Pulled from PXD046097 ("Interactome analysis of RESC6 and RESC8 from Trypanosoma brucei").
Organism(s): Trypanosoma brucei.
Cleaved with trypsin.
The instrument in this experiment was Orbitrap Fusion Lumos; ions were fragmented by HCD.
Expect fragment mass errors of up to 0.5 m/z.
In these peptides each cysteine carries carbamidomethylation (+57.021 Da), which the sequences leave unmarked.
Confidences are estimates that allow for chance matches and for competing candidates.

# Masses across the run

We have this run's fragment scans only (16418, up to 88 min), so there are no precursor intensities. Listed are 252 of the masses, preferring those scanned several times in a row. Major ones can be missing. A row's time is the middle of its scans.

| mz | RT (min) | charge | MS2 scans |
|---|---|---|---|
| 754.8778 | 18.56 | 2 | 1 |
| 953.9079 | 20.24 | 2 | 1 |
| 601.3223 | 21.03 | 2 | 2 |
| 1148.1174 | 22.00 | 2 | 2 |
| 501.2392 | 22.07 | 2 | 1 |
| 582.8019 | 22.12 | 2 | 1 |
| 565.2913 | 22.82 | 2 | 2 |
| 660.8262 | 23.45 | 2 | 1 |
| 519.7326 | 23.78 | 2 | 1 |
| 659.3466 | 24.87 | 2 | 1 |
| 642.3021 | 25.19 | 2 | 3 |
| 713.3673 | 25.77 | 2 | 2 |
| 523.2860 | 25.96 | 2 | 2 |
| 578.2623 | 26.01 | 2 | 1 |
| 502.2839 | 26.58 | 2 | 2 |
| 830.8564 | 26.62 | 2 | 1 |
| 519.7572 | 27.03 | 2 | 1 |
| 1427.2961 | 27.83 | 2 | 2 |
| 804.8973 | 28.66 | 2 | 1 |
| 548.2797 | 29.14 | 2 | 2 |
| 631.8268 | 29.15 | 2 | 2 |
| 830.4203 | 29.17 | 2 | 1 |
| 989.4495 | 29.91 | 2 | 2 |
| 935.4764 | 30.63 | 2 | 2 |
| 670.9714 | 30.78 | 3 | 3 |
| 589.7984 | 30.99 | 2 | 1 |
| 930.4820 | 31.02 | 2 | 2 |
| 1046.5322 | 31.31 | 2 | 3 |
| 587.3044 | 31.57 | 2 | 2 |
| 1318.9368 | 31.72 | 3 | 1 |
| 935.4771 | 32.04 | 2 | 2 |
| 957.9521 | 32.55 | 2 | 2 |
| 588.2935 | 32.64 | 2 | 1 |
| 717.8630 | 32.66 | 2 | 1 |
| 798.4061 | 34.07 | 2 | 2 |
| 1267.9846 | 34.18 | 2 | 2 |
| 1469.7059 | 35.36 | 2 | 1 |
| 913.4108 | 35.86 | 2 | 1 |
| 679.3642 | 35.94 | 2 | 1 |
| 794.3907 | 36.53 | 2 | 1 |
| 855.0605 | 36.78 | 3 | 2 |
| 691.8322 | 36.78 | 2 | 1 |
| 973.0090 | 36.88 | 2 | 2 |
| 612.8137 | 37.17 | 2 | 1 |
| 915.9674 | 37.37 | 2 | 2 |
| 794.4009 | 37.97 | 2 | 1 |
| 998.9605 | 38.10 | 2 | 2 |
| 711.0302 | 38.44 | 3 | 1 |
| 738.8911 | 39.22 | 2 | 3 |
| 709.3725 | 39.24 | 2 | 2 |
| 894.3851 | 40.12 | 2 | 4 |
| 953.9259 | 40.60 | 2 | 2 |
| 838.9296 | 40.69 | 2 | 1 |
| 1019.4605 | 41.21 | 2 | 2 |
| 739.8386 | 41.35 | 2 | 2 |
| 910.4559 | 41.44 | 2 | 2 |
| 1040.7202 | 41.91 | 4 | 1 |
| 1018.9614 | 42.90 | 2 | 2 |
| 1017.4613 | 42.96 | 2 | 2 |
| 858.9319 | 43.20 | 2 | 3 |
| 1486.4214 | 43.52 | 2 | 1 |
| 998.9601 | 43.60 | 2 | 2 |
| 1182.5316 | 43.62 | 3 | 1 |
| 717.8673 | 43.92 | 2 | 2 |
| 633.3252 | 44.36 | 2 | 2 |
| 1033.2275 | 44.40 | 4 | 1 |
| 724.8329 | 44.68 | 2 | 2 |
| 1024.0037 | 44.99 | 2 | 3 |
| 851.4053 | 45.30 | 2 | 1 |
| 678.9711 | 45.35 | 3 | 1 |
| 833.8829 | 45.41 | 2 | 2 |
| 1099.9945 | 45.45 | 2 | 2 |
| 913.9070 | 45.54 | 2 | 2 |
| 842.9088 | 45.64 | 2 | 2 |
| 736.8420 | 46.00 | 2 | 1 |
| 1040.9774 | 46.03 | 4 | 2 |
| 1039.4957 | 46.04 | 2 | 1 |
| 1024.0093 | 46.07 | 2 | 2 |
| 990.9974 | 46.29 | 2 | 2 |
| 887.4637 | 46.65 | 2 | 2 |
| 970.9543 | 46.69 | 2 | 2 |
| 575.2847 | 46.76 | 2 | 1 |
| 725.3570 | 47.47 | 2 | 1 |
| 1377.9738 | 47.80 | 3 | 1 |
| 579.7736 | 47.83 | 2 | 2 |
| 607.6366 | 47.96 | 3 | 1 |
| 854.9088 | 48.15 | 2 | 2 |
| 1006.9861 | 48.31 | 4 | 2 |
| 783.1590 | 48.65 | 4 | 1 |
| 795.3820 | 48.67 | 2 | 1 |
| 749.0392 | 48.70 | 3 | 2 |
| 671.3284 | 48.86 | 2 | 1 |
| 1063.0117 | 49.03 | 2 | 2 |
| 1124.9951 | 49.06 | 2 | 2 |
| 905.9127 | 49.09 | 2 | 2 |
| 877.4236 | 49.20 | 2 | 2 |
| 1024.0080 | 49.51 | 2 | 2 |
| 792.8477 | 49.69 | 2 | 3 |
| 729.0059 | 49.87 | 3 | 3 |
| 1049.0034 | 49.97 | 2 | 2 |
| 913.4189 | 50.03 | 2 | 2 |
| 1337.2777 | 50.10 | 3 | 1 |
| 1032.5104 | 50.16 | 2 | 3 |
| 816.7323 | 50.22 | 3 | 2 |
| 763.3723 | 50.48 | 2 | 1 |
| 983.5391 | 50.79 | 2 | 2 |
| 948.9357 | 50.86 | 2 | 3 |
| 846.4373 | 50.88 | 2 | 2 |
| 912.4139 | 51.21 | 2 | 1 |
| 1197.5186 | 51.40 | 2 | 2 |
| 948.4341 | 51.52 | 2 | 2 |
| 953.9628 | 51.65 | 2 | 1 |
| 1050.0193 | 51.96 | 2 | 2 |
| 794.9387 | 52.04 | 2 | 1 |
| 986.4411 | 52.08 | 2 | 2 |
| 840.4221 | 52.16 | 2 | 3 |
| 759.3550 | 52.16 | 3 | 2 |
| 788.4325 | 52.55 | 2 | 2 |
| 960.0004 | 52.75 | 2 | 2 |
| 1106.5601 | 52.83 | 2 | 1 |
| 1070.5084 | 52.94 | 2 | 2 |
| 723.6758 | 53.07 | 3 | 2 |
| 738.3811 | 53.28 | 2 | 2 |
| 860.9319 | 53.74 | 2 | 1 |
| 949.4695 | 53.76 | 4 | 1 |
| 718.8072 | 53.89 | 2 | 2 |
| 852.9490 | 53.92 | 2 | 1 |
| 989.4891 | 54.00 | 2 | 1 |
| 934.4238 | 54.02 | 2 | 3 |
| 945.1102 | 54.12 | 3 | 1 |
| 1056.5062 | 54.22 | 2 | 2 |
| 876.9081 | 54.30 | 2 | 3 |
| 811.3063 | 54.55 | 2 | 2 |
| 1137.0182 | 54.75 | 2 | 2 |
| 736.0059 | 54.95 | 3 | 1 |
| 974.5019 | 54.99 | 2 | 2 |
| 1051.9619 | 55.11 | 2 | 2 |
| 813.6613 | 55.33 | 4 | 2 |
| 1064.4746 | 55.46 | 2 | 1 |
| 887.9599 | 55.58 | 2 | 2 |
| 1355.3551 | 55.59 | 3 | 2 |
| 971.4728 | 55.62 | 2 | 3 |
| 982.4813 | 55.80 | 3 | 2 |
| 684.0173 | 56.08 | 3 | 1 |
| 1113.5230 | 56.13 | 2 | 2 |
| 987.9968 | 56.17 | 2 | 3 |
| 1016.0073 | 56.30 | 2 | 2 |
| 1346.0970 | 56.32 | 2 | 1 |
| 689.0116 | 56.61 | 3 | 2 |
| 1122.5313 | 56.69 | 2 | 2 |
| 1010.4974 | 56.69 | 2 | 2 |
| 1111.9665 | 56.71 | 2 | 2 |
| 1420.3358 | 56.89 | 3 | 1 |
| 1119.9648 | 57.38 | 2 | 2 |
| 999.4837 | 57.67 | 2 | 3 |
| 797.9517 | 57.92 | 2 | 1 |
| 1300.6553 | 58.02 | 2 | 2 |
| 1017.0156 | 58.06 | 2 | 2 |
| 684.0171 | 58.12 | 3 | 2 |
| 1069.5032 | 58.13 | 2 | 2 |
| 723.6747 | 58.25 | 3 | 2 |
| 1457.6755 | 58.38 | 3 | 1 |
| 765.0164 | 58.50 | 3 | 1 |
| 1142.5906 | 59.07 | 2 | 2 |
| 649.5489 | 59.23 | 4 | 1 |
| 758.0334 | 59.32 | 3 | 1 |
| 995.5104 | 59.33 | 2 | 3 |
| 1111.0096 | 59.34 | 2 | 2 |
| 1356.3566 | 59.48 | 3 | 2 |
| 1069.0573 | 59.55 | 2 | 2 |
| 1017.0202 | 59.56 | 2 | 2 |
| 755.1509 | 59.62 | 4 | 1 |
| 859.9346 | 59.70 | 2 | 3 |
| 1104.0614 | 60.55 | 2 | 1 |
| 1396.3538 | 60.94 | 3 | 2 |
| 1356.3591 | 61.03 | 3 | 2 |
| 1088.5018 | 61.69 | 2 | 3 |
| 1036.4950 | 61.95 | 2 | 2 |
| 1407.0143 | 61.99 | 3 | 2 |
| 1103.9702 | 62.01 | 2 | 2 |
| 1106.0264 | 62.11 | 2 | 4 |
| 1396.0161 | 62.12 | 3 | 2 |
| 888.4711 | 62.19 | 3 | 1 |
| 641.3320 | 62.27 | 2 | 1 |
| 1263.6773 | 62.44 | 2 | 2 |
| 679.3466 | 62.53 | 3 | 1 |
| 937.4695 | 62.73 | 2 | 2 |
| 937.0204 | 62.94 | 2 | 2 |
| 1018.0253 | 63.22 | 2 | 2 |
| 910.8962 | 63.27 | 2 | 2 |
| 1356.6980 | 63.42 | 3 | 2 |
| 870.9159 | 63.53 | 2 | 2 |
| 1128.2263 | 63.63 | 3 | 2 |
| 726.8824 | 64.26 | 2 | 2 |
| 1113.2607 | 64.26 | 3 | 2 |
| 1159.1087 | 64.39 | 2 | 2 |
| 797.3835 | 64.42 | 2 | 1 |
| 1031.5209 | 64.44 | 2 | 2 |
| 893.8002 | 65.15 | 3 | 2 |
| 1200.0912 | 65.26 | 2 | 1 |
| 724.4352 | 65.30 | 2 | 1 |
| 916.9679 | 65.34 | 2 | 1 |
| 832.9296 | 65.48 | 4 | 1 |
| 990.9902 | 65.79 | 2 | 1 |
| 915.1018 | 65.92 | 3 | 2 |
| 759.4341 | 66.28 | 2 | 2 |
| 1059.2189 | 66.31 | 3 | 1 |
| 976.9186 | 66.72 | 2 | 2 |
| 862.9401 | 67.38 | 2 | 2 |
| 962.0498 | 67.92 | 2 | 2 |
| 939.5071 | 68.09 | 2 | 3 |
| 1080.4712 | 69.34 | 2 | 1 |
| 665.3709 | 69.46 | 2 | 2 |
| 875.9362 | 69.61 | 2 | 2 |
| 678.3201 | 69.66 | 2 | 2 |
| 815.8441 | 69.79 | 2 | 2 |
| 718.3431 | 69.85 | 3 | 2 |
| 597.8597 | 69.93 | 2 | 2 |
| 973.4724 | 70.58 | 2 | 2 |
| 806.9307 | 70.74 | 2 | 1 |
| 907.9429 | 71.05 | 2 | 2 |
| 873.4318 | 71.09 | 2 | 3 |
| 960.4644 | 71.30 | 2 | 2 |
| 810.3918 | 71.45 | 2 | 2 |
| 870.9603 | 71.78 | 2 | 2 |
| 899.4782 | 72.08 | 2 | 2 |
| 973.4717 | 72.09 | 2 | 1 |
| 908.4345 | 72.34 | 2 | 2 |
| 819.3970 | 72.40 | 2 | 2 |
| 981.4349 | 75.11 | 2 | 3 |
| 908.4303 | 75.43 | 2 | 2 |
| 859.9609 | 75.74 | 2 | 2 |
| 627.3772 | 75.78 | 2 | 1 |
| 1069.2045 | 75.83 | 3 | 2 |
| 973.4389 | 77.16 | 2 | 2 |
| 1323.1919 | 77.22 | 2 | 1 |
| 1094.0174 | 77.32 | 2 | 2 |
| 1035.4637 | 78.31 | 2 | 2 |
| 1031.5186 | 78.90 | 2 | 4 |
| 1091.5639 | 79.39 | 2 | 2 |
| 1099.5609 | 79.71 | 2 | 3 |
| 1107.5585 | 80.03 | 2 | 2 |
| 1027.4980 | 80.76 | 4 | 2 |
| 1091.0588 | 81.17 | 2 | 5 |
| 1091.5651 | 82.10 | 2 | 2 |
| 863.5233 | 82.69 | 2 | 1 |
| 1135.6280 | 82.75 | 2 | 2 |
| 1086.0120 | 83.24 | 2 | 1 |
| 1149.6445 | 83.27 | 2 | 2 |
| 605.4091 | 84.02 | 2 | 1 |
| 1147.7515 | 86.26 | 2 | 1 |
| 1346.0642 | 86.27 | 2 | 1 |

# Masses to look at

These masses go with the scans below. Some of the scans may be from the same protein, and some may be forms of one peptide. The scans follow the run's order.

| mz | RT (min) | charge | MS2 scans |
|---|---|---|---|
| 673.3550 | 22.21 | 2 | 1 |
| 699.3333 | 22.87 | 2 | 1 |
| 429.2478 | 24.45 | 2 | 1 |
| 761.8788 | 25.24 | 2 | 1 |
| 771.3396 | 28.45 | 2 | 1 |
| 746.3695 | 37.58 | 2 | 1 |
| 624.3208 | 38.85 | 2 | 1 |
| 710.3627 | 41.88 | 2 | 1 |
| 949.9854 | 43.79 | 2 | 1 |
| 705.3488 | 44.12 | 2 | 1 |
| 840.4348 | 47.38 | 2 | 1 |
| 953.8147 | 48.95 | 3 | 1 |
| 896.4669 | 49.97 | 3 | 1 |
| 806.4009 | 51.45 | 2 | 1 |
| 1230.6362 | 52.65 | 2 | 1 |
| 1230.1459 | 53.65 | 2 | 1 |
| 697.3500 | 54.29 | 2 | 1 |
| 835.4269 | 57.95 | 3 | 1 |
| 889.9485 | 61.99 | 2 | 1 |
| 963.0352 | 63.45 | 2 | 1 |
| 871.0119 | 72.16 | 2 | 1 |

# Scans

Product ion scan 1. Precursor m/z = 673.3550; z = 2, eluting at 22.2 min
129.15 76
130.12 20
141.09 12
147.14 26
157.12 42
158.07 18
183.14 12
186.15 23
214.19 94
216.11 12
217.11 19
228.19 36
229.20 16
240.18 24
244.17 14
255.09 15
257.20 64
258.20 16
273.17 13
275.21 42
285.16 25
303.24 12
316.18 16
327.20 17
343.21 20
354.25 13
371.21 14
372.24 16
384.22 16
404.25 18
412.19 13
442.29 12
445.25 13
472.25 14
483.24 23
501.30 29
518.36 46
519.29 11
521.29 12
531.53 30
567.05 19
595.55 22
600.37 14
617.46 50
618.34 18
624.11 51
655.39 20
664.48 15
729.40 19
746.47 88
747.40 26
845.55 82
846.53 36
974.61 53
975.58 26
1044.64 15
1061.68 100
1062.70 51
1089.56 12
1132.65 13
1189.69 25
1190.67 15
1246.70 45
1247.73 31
Candidate peptides:
1. VGGASEVEVNEKK (0.99)
Protein: Chaperonin HSP60, mitochondrial (HSP60, Q37683)
Annotated peaks: 147.14 y1 | 275.21 y2 | 404.25 y3 | 518.36 y4 | 617.46 y5 | 746.47 y6 | 845.55 y7 | 974.61 y8 | 1061.68 y9 | 531.53 y9 2+ | 1132.65 y10 | 567.05 y10 2+ | 1189.69 y11 | 595.55 y11 2+ | 1246.70 y12 | 624.11 y12 2+ | 157.12 b2 | 214.19 b3 | 285.16 b4 | 372.24 b5 | 501.30 b6 | 600.37 b7 | 729.40 b8 | 354.25 b5-H2O | 483.24 b6-H2O | 129.15 a2 | 186.15 a3 | 257.20 a4 or y2-H2O | 664.48 parent-H2O 2+ | 519.29 y4 M+1 | 618.34 y5 M+1 | 747.40 y6 M+1 | 846.53 y7 M+1 | 975.58 y8 M+1 | 1062.70 y9 M+1 | 1190.67 y11 M+1 | 1247.73 y12 M+1

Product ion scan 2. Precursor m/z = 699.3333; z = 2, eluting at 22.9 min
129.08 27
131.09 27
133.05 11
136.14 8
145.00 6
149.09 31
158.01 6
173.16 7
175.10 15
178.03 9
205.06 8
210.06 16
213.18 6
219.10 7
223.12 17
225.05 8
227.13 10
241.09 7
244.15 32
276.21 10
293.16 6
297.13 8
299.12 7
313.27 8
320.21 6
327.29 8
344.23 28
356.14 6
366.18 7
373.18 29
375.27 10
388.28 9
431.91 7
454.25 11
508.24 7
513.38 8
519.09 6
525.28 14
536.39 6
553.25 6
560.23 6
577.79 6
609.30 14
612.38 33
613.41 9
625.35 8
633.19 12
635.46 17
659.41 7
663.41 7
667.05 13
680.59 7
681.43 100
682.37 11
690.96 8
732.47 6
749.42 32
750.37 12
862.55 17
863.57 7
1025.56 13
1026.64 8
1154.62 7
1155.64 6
Candidate peptides:
1. DQEYLHSHNVR (0.99)
Protein: Uncharacterized protein (Tb09.160.1690, Q38FM2)
Annotated peaks: 175.10 y1 | 388.28 y3 | 525.28 y4 | 612.38 y5 | 749.42 y6 | 375.27 y6 2+ | 862.55 y7 | 431.91 y7 2+ | 1025.56 y8 | 513.38 y8 2+ | 1154.62 y9 | 577.79 y9 2+ | 244.15 b2 | 373.18 b3 | 732.47 y6-NH3 | 366.18 y6-H2O 2+ | 227.13 b2-NH3 | 356.14 b3-NH3 | 519.09 b4-NH3 | 136.14 imm Y | 613.41 y5 M+1 | 750.37 y6 M+1 | 863.57 y7 M+1 | 1026.64 y8 M+1 | 1155.64 y9 M+1

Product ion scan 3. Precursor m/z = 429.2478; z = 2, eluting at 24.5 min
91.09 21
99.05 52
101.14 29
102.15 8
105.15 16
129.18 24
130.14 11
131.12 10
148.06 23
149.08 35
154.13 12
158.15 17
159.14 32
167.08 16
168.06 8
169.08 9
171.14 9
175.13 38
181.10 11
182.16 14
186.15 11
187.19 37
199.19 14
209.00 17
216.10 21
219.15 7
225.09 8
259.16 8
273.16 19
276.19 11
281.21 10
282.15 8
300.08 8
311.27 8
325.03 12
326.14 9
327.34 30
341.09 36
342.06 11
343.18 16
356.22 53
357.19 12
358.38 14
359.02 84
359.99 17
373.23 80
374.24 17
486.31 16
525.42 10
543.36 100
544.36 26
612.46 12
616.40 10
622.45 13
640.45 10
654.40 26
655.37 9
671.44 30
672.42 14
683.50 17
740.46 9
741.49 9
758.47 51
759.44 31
Candidate peptides:
1. VSQGLPTR (0.99)
Protein: Long-chain-fatty acid-CoA ligase protein, putative (Tb11.02.2070, Q385W8)
Annotated peaks: 175.13 y1 | 276.19 y2 | 373.23 y3 | 486.31 y4 | 543.36 y5 | 671.44 y6 | 758.47 y7 | 187.19 b2 | 683.50 b7 | 158.15 y1-NH3 | 259.16 y2-NH3 | 356.22 y3-NH3 | 654.40 y6-NH3 | 740.46 y7-H2O | 169.08 b2-H2O | 159.14 a2 | 357.19 y3-NH3 M+1 | 374.24 y3 M+1 | 544.36 y5 M+1 | 655.37 y6-NH3 M+1 | 672.42 y6 M+1 | 759.44 y7 M+1

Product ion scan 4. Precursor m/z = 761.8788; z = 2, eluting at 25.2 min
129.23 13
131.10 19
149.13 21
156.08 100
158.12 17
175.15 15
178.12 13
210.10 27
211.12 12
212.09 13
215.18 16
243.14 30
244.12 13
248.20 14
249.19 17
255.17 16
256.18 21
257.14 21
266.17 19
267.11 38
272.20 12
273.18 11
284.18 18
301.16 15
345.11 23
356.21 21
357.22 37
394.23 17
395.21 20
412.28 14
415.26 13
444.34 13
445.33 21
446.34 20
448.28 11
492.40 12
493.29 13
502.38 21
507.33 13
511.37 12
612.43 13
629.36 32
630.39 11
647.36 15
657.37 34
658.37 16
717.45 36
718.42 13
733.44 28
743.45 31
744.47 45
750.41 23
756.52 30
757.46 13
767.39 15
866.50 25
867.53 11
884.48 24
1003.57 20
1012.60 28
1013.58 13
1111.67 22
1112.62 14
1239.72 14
Candidate peptides:
1. IENYHVQQVQQH (0.99)
Protein: Sperm-associated antigen 6 (TB927.1.2670, Q4GYV5)
Annotated peaks: 156.08 y1 | 284.18 y2 | 412.28 y3 | 511.37 y4 | 767.39 y6 | 866.50 y7 | 1003.57 y8 | 243.14 b2 | 357.22 b3 | 657.37 b5 | 756.52 b6 | 884.48 b7 | 1012.60 b8 | 1111.67 b9 | 1239.72 b10 | 266.17 y2-H2O | 267.11 y2-NH3 | 394.23 y3-H2O | 395.21 y3-NH3 | 493.29 y4-H2O | 750.41 y6-NH3 | 215.18 a2 | 629.36 a5 | 502.38 b4-H2O or y8 2+ | 658.37 b5 M+1 | 757.46 b6 M+1 | 867.53 y7 M+1 | 1013.58 b8 M+1 | 1112.62 b9 M+1

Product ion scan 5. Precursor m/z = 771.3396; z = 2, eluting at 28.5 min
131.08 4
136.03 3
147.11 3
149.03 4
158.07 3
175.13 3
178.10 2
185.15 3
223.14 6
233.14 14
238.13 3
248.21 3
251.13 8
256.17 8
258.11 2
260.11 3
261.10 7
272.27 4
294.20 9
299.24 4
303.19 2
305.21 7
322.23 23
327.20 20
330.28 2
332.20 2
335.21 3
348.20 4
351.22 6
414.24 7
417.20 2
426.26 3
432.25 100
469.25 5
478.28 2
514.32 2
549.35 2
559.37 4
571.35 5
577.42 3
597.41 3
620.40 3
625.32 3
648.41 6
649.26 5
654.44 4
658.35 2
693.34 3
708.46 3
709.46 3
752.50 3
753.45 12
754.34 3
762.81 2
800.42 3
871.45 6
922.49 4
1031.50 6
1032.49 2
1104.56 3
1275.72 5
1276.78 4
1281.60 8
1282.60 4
Candidate peptides:
1. FISYCAESDHNAK (0.99)
Protein: Protein-serine/threonine kinase (TB927.1.1000, Q4GZB8)
Annotated peaks: 147.11 y1 | 332.20 y3 | 469.25 y4 | 800.42 y7 | 1031.50 y9 | 1281.60 y11 | 348.20 b3 | 327.20 y6-H2O 2+ | 330.28 b3-H2O | 233.14 a2 | 136.03 imm Y | 1032.49 y9 M+1 | 1282.60 y11 M+1

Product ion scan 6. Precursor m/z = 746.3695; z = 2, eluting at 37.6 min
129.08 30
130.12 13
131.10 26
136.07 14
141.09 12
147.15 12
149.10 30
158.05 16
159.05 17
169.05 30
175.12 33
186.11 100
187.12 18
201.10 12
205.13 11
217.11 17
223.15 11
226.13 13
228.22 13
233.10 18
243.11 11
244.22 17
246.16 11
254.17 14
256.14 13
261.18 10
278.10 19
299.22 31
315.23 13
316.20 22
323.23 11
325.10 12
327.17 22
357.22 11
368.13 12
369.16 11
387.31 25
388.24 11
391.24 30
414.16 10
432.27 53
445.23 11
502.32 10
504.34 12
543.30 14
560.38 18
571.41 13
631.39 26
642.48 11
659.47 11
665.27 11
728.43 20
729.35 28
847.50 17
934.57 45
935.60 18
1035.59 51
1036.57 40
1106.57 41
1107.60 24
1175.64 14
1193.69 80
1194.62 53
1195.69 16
Candidate peptides:
1. ANISATSTDEDVLR (0.99)
Protein: a variant or close relative of Uncharacterized protein (Tb08.28A12.190, Q57WL3)
Annotated peaks: 175.12 y1 | 387.31 y3 | 502.32 y4 | 631.39 y5 | 847.50 y7 | 934.57 y8 | 1035.59 y9 | 1106.57 y10 | 1193.69 y11 | 186.11 b2 | 299.22 b3 | 1175.64 y11-H2O | 169.05 b2-NH3 | 158.05 a2 or y1-NH3 | 728.43 b8-H2O or y6-H2O | 729.35 b8-NH3 or y6-NH3 | 935.60 y8 M+1 | 1036.57 y9 M+1 | 1107.60 y10 M+1 | 1194.62 y11 M+1

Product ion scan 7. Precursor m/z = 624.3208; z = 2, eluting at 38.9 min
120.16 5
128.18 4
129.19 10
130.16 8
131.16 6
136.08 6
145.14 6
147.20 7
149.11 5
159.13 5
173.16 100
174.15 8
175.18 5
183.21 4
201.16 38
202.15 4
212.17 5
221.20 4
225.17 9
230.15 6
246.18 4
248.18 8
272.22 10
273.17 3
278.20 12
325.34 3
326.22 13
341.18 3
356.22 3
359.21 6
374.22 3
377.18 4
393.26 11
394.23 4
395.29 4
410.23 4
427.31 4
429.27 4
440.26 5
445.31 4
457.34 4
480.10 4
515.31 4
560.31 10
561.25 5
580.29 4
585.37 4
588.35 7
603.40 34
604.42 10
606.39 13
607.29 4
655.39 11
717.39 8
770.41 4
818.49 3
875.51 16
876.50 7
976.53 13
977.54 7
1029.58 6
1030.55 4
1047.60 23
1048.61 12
Candidate peptides:
1. SIATGTNPIDMK (0.99)
Protein: Chaperonin HSP60, mitochondrial (HSP60, Q37683)
Annotated peaks: 147.20 y1 | 278.20 y2 | 393.26 y3 | 603.40 y5 | 717.39 y6 | 359.21 y6 2+ | 818.49 y7 | 875.51 y8 | 976.53 y9 | 1047.60 y10 | 201.16 b2 | 272.22 b3 | 129.19 y1-H2O | 585.37 y5-H2O | 1029.58 y10-H2O | 183.21 b2-H2O | 173.16 a2 | 394.23 y3 M+1 | 604.42 y5 M+1 | 876.50 y8 M+1 | 977.54 y9 M+1 | 1048.61 y10 M+1

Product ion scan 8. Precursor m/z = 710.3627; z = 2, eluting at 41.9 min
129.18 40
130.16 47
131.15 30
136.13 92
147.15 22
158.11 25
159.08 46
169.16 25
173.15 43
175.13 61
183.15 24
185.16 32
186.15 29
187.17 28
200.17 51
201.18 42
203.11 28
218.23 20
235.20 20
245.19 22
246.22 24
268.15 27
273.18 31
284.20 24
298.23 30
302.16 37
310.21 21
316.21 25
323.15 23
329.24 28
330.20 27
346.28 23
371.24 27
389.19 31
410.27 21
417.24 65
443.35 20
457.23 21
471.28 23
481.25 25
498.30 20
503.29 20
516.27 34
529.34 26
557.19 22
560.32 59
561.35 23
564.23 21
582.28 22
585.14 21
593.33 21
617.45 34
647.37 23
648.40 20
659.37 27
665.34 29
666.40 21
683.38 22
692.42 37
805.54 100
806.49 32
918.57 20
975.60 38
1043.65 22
Candidate peptides:
1. ISDEGLGMTVAQAK (0.99)
Protein: Protein-serine/threonine kinase (TB927.1.1000, Q4GZB8)
Annotated peaks: 147.15 y1 | 218.23 y2 | 346.28 y3 | 417.24 y4 | 516.27 y5 | 617.45 y6 | 805.54 y8 | 918.57 y9 | 975.60 y10 | 316.21 b3 | 129.18 y1-H2O | 200.17 y2-H2O | 329.24 y3-NH3 | 498.30 y5-H2O | 183.15 b2-H2O | 298.23 b3-H2O | 173.15 a2 | 806.49 y8 M+1

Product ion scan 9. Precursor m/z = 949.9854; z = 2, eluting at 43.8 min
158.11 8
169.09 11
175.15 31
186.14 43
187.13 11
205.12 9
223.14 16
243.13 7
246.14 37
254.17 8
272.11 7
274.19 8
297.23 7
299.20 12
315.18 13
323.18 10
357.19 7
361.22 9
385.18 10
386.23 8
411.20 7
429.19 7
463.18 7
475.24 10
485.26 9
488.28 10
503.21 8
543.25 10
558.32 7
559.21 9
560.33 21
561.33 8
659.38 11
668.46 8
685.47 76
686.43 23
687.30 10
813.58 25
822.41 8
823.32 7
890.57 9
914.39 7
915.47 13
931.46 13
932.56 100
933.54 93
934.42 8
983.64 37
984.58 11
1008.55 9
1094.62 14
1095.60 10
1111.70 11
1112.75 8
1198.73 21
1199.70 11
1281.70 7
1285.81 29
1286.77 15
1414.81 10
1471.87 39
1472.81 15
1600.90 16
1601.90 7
Candidate peptides:
1. ANIEGESSQGLQPLNSVR (0.99)
Protein: Mitochondrial 3' processome subunit 2 (MPSS2, A0A120KVR5)
Annotated peaks: 175.15 y1 | 274.19 y2 | 361.22 y3 | 475.24 y4 | 685.47 y6 | 813.58 y7 | 983.64 y9 | 1111.70 y10 | 1198.73 y11 | 1285.81 y12 | 1414.81 y13 | 1471.87 y14 | 1600.90 y15 | 914.39 y17 2+ | 186.14 b2 | 299.20 b3 | 485.26 b5 | 668.46 y6-NH3 | 1094.62 y10-NH3 | 169.09 b2-NH3 | 411.20 b4-NH3 | 686.43 y6 M+1 | 984.58 y9 M+1 | 1095.60 y10-NH3 M+1 | 1112.75 y10 M+1 | 1199.70 y11 M+1 | 1286.77 y12 M+1 | 1472.81 y14 M+1 | 1601.90 y15 M+1

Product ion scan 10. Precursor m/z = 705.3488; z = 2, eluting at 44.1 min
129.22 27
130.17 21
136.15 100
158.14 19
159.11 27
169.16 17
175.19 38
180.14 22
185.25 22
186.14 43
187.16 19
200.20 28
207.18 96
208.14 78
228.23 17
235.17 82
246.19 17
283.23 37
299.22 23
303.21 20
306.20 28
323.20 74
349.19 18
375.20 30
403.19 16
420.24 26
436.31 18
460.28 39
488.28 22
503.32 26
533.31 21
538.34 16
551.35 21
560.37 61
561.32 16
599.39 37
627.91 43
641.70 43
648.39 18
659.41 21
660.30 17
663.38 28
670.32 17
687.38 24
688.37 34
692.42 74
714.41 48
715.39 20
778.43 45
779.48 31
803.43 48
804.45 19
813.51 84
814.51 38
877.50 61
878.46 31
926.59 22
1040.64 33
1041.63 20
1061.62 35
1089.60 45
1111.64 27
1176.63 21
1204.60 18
Candidate peptides:
1. AYANIVDNIM(+15.99)NR (0.99)
Protein: Long-chain-fatty acid-CoA ligase protein, putative (Tb11.02.2070, Q385W8)
Annotated peaks: 175.19 y1 | 436.31 y3 | 663.38 y5 | 778.43 y6 | 877.50 y7 | 235.17 b2 | 306.20 b3 | 420.24 b4 | 533.31 b5 | 158.14 y1-NH3 | 403.19 b4-NH3 | 207.18 a2 | 136.15 imm Y | 878.46 y7 M+1

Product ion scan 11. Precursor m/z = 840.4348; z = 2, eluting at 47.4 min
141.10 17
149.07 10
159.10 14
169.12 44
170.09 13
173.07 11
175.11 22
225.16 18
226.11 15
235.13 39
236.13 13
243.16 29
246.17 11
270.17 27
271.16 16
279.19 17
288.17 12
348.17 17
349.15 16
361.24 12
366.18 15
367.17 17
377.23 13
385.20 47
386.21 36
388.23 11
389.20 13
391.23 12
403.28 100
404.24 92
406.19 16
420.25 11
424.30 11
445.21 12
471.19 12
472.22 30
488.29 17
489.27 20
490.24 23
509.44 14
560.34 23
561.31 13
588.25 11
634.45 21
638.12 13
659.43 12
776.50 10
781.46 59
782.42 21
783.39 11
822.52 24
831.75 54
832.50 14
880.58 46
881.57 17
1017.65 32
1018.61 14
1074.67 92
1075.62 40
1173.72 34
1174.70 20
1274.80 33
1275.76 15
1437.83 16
Candidate peptides:
1. QNYTVGHVFSGLTTR (0.99)
Protein: Uncharacterized protein (Tb08.28A12.190, Q57WL3)
Annotated peaks: 175.11 y1 | 377.23 y3 | 634.45 y6 | 781.46 y7 | 391.23 y7 2+ | 880.58 y8 | 1017.65 y9 | 509.44 y9 2+ | 1074.67 y10 | 1173.72 y11 | 1274.80 y12 | 638.12 y12 2+ | 1437.83 y13 | 776.50 y14 2+ | 243.16 b2 | 406.19 b3 | 225.16 b2-H2O | 388.23 b3-H2O | 389.20 b3-NH3 | 489.27 b4-H2O | 490.24 b4-NH3 | 831.75 parent-H2O 2+ | 881.57 y8 M+1 | 1018.61 y9 M+1 | 1075.62 y10 M+1 | 1174.70 y11 M+1 | 1275.76 y12 M+1

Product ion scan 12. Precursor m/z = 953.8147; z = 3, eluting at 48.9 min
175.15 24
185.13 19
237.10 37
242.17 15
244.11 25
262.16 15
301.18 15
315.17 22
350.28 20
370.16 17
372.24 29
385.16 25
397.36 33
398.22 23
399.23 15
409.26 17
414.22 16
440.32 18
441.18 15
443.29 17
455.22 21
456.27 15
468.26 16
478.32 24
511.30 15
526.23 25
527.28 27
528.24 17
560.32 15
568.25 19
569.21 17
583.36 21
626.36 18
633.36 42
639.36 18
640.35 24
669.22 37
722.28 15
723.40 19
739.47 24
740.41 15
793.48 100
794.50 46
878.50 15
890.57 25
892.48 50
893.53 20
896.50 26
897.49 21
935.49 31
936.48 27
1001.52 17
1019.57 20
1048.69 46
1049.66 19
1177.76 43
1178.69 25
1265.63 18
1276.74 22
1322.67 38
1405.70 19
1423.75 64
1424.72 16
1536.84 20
Candidate peptides:
1. VHLQPSSFPSANASCVEGVVPLSSPHR (0.99)
Protein: Uncharacterized protein (Tb08.28A12.190, Q57WL3)
Annotated peaks: 175.15 y1 | 409.26 y3 | 583.36 y5 | 793.48 y7 | 397.36 y7 2+ | 892.48 y8 | 1048.69 y10 | 1177.76 y11 | 1276.74 y12 | 890.57 y17 2+ | 237.10 b2 | 350.28 b3 | 478.32 b4 | 896.50 b8 | 1265.63 b12 | 633.36 b12 2+ | 669.22 b13 2+ | 1423.75 b14 | 878.50 b8-H2O | 1405.70 b14-H2O | 794.50 y7 M+1 | 893.53 y8 M+1 | 1049.66 y10 M+1 | 1178.69 y11 M+1 | 1424.72 b14 M+1

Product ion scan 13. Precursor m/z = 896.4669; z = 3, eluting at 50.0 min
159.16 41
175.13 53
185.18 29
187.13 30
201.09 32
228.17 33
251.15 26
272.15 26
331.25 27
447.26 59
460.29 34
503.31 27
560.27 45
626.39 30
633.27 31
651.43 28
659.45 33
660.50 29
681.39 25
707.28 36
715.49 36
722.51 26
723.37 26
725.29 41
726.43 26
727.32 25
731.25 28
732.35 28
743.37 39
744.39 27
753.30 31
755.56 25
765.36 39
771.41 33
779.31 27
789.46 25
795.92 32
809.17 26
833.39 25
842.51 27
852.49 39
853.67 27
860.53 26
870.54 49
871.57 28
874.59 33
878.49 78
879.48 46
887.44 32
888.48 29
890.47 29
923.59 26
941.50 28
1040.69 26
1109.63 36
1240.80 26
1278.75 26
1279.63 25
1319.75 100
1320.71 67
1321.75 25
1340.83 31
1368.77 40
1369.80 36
Candidate peptides:
1. IRDVTGLDAVSLQPNSGAQGEYAGLR (0.90)
Protein: Glycine cleavage system P protein (Tb07.43M14.350, Q57V19)
Annotated peaks: 175.13 y1 | 765.36 y7 | 447.26 y8 2+ | 1319.75 y13 | 755.56 b7 | 870.54 b8 | 941.50 b9 | 1040.69 b10 | 1240.80 b12 | 1368.77 b13 | 651.43 y13-H2O 2+ | 1278.75 y25-H2O 2+ | 852.49 b8-H2O | 923.59 b9-H2O | 1109.63 b11-H2O | 842.51 a8 | 890.47 parent-H2O 3+ | 853.67 b8-H2O M+1 | 871.57 b8 M+1 | 1320.71 y13 M+1 | 1369.80 b13 M+1

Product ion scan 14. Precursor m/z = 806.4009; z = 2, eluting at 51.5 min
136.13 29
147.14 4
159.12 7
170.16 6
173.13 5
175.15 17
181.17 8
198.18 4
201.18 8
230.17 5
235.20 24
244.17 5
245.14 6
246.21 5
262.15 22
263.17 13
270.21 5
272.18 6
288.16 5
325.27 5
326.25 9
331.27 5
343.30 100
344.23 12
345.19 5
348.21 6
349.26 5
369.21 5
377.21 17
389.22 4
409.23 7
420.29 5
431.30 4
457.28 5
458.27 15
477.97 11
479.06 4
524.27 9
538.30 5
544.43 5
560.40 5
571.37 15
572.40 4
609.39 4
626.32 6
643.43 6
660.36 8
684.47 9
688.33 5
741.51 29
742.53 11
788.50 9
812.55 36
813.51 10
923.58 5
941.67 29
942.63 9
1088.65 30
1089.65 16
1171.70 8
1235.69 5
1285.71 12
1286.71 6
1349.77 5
Candidate peptides:
1. YVNM(+15.99)FEAGIIDPAR (0.99)
Protein: Chaperonin HSP60, mitochondrial (HSP60, Q37683)
Annotated peaks: 175.15 y1 | 343.30 y3 | 458.27 y4 | 571.37 y5 | 684.47 y6 | 741.51 y7 | 812.55 y8 | 941.67 y9 | 1088.65 y10 | 1235.69 y11 | 263.17 b2 | 377.21 b3 | 524.27 b4 | 325.27 y3-H2O | 326.25 y3-NH3 | 923.58 y9-H2O | 609.39 y11-H2O 2+ | 245.14 b2-H2O | 235.20 a2 | 643.43 a5 | 572.40 y5 M+1 | 742.53 y7 M+1 | 813.51 y8 M+1 | 942.63 y9 M+1 | 1089.65 y10 M+1

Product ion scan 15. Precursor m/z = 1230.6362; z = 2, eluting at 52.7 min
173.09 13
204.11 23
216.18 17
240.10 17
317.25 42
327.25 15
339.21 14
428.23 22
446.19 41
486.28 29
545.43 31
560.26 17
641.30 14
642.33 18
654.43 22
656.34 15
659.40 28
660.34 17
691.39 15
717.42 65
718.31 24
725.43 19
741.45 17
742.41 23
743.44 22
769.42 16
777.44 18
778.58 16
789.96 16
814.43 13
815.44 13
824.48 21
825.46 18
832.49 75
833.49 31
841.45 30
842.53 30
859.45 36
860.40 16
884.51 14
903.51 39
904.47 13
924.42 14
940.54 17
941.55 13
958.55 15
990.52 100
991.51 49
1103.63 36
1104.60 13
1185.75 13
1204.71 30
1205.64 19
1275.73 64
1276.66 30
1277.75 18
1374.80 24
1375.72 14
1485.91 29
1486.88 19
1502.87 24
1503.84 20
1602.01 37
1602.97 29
Candidate peptides:
1. TVTNTENVVQVATISAN(+0.98)GDVELGK (0.95)
Protein: Chaperonin HSP60, mitochondrial (HSP60, Q37683)
Annotated peaks: 204.11 y2 | 317.25 y3 | 446.19 y4 | 545.43 y5 | 717.42 y7 | 832.49 y8 | 903.51 y9 | 990.52 y10 | 1103.63 y11 | 1204.71 y12 | 1275.73 y13 | 1374.80 y14 | 1502.87 y15 | 1602.01 y16 | 859.45 b8 | 958.55 b9 | 1185.75 b11 | 428.23 y4-H2O | 642.33 y6-H2O | 814.43 y8-H2O | 1485.91 y15-NH3 | 742.41 b7-H2O | 841.45 b8-H2O | 940.54 b9-H2O | 173.09 a2 | 718.31 y7 M+1 | 833.49 y8 M+1 | 860.40 b8 M+1 | 904.47 y9 M+1 | 991.51 y10 M+1 | 1104.60 y11 M+1 | 1205.64 y12 M+1 | 1276.66 y13 M+1 | 1375.72 y14 M+1 | 1486.88 y15-NH3 M+1 | 1503.84 y15 M+1 | 1602.97 y16 M+1

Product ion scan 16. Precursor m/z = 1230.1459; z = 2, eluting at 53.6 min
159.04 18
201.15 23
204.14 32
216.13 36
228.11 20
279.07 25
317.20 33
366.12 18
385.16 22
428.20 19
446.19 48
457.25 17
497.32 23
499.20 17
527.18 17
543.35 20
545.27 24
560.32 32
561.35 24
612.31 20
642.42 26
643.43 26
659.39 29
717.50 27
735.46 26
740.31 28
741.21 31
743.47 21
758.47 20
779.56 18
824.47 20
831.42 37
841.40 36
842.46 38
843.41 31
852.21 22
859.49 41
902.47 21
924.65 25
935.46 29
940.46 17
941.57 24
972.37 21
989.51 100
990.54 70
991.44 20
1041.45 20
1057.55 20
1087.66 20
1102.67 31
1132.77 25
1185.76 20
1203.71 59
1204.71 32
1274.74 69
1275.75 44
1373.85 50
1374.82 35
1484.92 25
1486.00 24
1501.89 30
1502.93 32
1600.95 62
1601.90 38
Against scan 15, this peptide measures about 0.98 Da lighter. The peaks in common include scan 15's b8, b11, y2, y3, y4, y5 and y7.
Candidate peptides:
1. TVTNTENVVQVATISANGDVELGK (0.99)
Protein: Chaperonin HSP60, mitochondrial (HSP60, Q37683)
Annotated peaks: 204.14 y2 | 317.20 y3 | 446.19 y4 | 545.27 y5 | 717.50 y7 | 831.42 y8 | 902.47 y9 | 989.51 y10 | 1102.67 y11 | 1203.71 y12 | 1274.74 y13 | 1373.85 y14 | 1501.89 y15 | 1600.95 y16 | 972.37 y19 2+ | 201.15 b2 | 859.49 b8 | 1185.76 b11 | 642.42 y6-H2O | 1484.92 y15-NH3 | 499.20 b5-H2O | 743.47 b7-NH3 | 841.40 b8-H2O | 842.46 b8-NH3 | 940.46 b9-H2O | 941.57 b9-NH3 | 990.54 y10 M+1 | 1204.71 y12 M+1 | 1275.75 y13 M+1 | 1374.82 y14 M+1 | 1486.00 y15-NH3 M+1 | 1502.93 y15 M+1 | 1601.90 y16 M+1

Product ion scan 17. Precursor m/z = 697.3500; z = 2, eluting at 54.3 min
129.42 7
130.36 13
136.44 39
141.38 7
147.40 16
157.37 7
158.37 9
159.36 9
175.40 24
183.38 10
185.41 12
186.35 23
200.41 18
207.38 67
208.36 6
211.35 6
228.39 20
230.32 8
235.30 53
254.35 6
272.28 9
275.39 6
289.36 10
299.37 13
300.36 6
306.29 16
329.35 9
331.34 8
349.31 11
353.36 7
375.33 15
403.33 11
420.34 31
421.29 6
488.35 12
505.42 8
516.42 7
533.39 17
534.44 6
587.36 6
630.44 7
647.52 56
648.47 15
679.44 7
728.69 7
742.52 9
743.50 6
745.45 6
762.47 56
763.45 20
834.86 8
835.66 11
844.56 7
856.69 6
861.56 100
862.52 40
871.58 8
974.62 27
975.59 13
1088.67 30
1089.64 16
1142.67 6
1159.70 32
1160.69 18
Compared with scan 10, the neutral mass is about 16.00 Da lighter. Recurring here: that scan's b2, b3 and y1. Shifted by that mass: scan 10's y5 to 647.52, y6 to 762.47, y7 to 861.56.
Candidate peptides:
1. AYANIVDNIMNR (0.99)
Protein: Long-chain-fatty acid-CoA ligase protein, putative (Tb11.02.2070, Q385W8)
Annotated peaks: 175.40 y1 | 289.36 y2 | 647.52 y5 | 762.47 y6 | 861.56 y7 | 1088.67 y9 | 1159.70 y10 | 235.30 b2 | 306.29 b3 | 157.37 y1-H2O | 272.28 y2-NH3 | 630.44 y5-NH3 | 745.45 y6-NH3 | 1142.67 y10-NH3 | 207.38 a2 | 505.42 a5 | 403.33 b4-NH3 or y3-NH3 | 420.34 y3 or b4 | 533.39 y4 or b5 | 974.62 y8 or b9 | 648.47 y5 M+1 | 763.45 y6 M+1 | 862.52 y7 M+1 | 1089.64 y9 M+1 | 1160.69 y10 M+1

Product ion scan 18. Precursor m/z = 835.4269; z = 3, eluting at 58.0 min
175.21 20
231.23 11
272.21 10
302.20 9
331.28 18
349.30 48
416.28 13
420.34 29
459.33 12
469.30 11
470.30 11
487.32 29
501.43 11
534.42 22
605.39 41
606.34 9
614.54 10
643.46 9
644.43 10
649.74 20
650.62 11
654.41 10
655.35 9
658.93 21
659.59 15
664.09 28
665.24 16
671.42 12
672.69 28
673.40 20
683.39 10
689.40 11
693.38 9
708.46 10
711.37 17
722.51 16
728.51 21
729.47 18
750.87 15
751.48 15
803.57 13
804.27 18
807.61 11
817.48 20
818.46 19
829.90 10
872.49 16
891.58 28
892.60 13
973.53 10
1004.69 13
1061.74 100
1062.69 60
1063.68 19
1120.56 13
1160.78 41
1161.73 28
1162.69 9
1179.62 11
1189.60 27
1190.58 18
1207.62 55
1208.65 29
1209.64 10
Candidate peptides:
1. EEDRLNDTFSHVGLYNIVVGAR (0.99)
Protein: Uncharacterized protein (Tb08.28A12.190, Q57WL3)
Annotated peaks: 175.21 y1 | 501.43 y5 | 614.54 y6 | 728.51 y7 | 891.58 y8 | 1004.69 y9 | 1061.74 y10 | 1160.78 y11 | 649.74 y12 2+ | 643.46 b5 | 872.49 b7 | 973.53 b8 | 487.32 b8 2+ | 1120.56 b9 | 1207.62 b10 | 722.51 b12 2+ | 750.87 b13 2+ | 807.61 b14 2+ | 1189.60 b10-H2O | 231.23 a2 | 892.60 y8 M+1 | 1062.69 y10 M+1 | 1161.73 y11 M+1 | 1208.65 b10 M+1

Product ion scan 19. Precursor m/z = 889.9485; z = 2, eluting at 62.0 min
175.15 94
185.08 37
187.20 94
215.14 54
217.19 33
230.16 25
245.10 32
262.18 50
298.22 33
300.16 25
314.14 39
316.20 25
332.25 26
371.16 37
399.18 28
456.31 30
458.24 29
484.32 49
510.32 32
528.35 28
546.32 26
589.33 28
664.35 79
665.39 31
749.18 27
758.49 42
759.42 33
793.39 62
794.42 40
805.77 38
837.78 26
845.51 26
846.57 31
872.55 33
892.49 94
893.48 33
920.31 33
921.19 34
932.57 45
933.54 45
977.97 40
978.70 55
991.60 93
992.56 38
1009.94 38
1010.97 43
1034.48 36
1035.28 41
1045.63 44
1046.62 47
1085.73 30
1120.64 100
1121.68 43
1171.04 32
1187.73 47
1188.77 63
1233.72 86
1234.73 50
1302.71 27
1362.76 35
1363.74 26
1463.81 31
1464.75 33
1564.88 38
Candidate peptides:
1. TLTTELEVVEGMSVDR (0.99)
Protein: Chaperonin HSP60, mitochondrial (HSP60, Q37683)
Annotated peaks: 175.15 y1 | 664.35 y6 | 793.39 y7 | 892.49 y8 | 991.60 y9 | 1120.64 y10 | 1233.72 y11 | 1362.76 y12 | 1463.81 y13 | 1564.88 y14 | 215.14 b2 | 316.20 b3 | 546.32 b5 | 458.24 y4-H2O | 589.33 y5-H2O | 298.22 b3-H2O | 399.18 b4-H2O | 528.35 b5-H2O | 187.20 a2 | 665.39 y6 M+1 | 794.42 y7 M+1 | 893.48 y8 M+1 | 992.56 y9 M+1 | 1121.68 y10 M+1 | 1234.73 y11 M+1 | 1363.74 y12 M+1 | 1464.75 y13 M+1

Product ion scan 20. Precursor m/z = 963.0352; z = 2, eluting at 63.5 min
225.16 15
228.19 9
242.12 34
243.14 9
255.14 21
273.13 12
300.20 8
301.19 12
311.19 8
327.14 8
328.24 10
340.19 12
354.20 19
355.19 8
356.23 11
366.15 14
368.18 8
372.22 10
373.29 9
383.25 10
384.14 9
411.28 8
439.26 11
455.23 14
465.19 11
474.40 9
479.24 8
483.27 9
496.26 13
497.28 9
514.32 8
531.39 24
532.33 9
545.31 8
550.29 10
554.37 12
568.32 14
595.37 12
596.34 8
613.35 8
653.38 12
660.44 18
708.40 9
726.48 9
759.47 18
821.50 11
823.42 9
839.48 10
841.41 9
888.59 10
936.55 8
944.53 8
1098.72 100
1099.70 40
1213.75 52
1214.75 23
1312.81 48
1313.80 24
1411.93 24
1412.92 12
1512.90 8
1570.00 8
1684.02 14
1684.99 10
Candidate peptides:
1. LQNGTVVDPLEVEGTLIK (0.99)
Protein: Long-chain-fatty acid-CoA ligase protein, putative (Tb11.02.2070, Q385W8)
Annotated peaks: 474.40 y4 | 531.39 y5 | 660.44 y6 | 759.47 y7 | 888.59 y8 | 1098.72 y10 | 1213.75 y11 | 1312.81 y12 | 1411.93 y13 | 1512.90 y14 | 1570.00 y15 | 1684.02 y16 | 242.12 b2 | 356.23 b3 | 514.32 b5 | 613.35 b6 | 225.16 b2-NH3 | 496.26 b5-H2O | 595.37 b6-H2O | 328.24 a3 | 532.33 y5 M+1 | 1099.70 y10 M+1 | 1214.75 y11 M+1 | 1313.80 y12 M+1 | 1412.92 y13 M+1 | 1684.99 y16 M+1

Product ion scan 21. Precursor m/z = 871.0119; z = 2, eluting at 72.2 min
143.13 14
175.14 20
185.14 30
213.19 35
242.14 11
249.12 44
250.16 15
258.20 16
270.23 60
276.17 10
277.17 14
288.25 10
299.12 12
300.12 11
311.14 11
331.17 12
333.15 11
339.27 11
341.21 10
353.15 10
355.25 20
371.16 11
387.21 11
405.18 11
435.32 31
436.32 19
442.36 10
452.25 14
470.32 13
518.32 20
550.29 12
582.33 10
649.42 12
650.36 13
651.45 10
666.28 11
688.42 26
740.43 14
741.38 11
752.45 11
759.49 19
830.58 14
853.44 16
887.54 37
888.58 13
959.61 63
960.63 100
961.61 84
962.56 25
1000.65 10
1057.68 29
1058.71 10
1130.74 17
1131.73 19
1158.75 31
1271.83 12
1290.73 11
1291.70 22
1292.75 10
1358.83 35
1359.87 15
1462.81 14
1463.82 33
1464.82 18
Candidate peptides:
1. LVGISLTGLGAAGLLEEK (0.99)
Protein: Uncharacterized protein (Tb09.160.1020, Q38FT5)
Annotated peaks: 276.17 y2 | 405.18 y3 | 518.32 y4 | 688.42 y6 | 759.49 y7 | 830.58 y8 | 887.54 y9 | 1000.65 y10 | 1057.68 y11 | 1158.75 y12 | 1271.83 y13 | 1358.83 y14 | 213.19 b2 | 270.23 b3 | 470.32 b5 | 258.20 y2-H2O | 387.21 y3-H2O | 435.32 y9-H2O 2+ | 452.25 b5-H2O | 185.14 a2 | 242.14 a3 | 355.25 a4 | 442.36 a5 | 888.58 y9 M+1 | 1058.71 y11 M+1 | 1359.87 y14 M+1

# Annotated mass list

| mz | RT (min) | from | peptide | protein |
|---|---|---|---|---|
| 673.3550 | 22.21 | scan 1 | VGGASEVEVNEKK | HSP60 |
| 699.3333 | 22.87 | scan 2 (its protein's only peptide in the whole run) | DQEYLHSHNVR | Uncharacterized protein (Q38FM2) (rests on one peptide) |
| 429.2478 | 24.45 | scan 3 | VSQGLPTR | Long-chain-fatty acid-CoA ligase protein, putative (Q385W8) |
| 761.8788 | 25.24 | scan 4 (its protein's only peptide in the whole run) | IENYHVQQVQQH | Sperm-associated antigen 6 (Q4GYV5) (rests on one peptide) |
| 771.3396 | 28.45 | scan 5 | FISYCAESDHNAK | Protein-serine/threonine kinase (Q4GZB8) |
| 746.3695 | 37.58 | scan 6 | ANISATSTDEDVLR | a variant or close relative of Tb08.28A12.190 |
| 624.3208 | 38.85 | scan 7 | SIATGTNPIDMK | HSP60 |
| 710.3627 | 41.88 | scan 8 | ISDEGLGMTVAQAK | Protein-serine/threonine kinase (Q4GZB8) |
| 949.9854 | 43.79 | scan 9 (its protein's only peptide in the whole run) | ANIEGESSQGLQPLNSVR | MPSS2 (rests on one peptide) |
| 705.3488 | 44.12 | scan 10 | AYANIVDNIM(+15.99)NR | Long-chain-fatty acid-CoA ligase protein, putative (Q385W8) |
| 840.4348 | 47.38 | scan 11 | QNYTVGHVFSGLTTR | Tb08.28A12.190 |
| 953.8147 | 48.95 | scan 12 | VHLQPSSFPSANASCVEGVVPLSSPHR | Tb08.28A12.190 |
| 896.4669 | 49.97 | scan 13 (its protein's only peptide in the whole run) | IRDVTGLDAVSLQPNSGAQGEYAGLR | Tb07.43M14.350 (rests on one peptide) |
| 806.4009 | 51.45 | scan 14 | YVNM(+15.99)FEAGIIDPAR | HSP60 |
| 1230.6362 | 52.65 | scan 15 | TVTNTENVVQVATISAN(+0.98)GDVELGK | HSP60 |
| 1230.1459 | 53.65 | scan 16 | TVTNTENVVQVATISANGDVELGK | HSP60 |
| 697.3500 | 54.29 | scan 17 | AYANIVDNIMNR | Long-chain-fatty acid-CoA ligase protein, putative (Q385W8) |
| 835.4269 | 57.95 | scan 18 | EEDRLNDTFSHVGLYNIVVGAR | Tb08.28A12.190 |
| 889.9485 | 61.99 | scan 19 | TLTTELEVVEGMSVDR | HSP60 |
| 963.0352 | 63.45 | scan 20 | LQNGTVVDPLEVEGTLIK | Long-chain-fatty acid-CoA ligase protein, putative (Q385W8) |
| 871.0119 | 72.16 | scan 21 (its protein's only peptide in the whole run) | LVGISLTGLGAAGLLEEK | Uncharacterized protein (Q38FT5) (rests on one peptide) |

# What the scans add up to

- Scans 1, 7, 14, 15, 16 and 19: 5 peptides of Chaperonin HSP60, mitochondrial (HSP60, Q37683). These scans cover residues 113-124, 144-167, 189-204, 391-403 and 499-512 of its 562 residues.
- Scans 3, 10, 17 and 20: 3 peptides of Long-chain-fatty acid-CoA ligase protein, putative (Tb11.02.2070, Q385W8). These scans cover residues 329-340, 521-538 and 598-605 of its 665 residues.
- Scans 5 and 8: 2 peptides of Protein-serine/threonine kinase (TB927.1.1000, Q4GZB8). These scans cover residues 66-78 and 337-350 of its 420 residues.
- Scans 6, 11, 12 and 18: 4 peptides of Uncharacterized protein (Tb08.28A12.190, Q57WL3) or of its close relatives.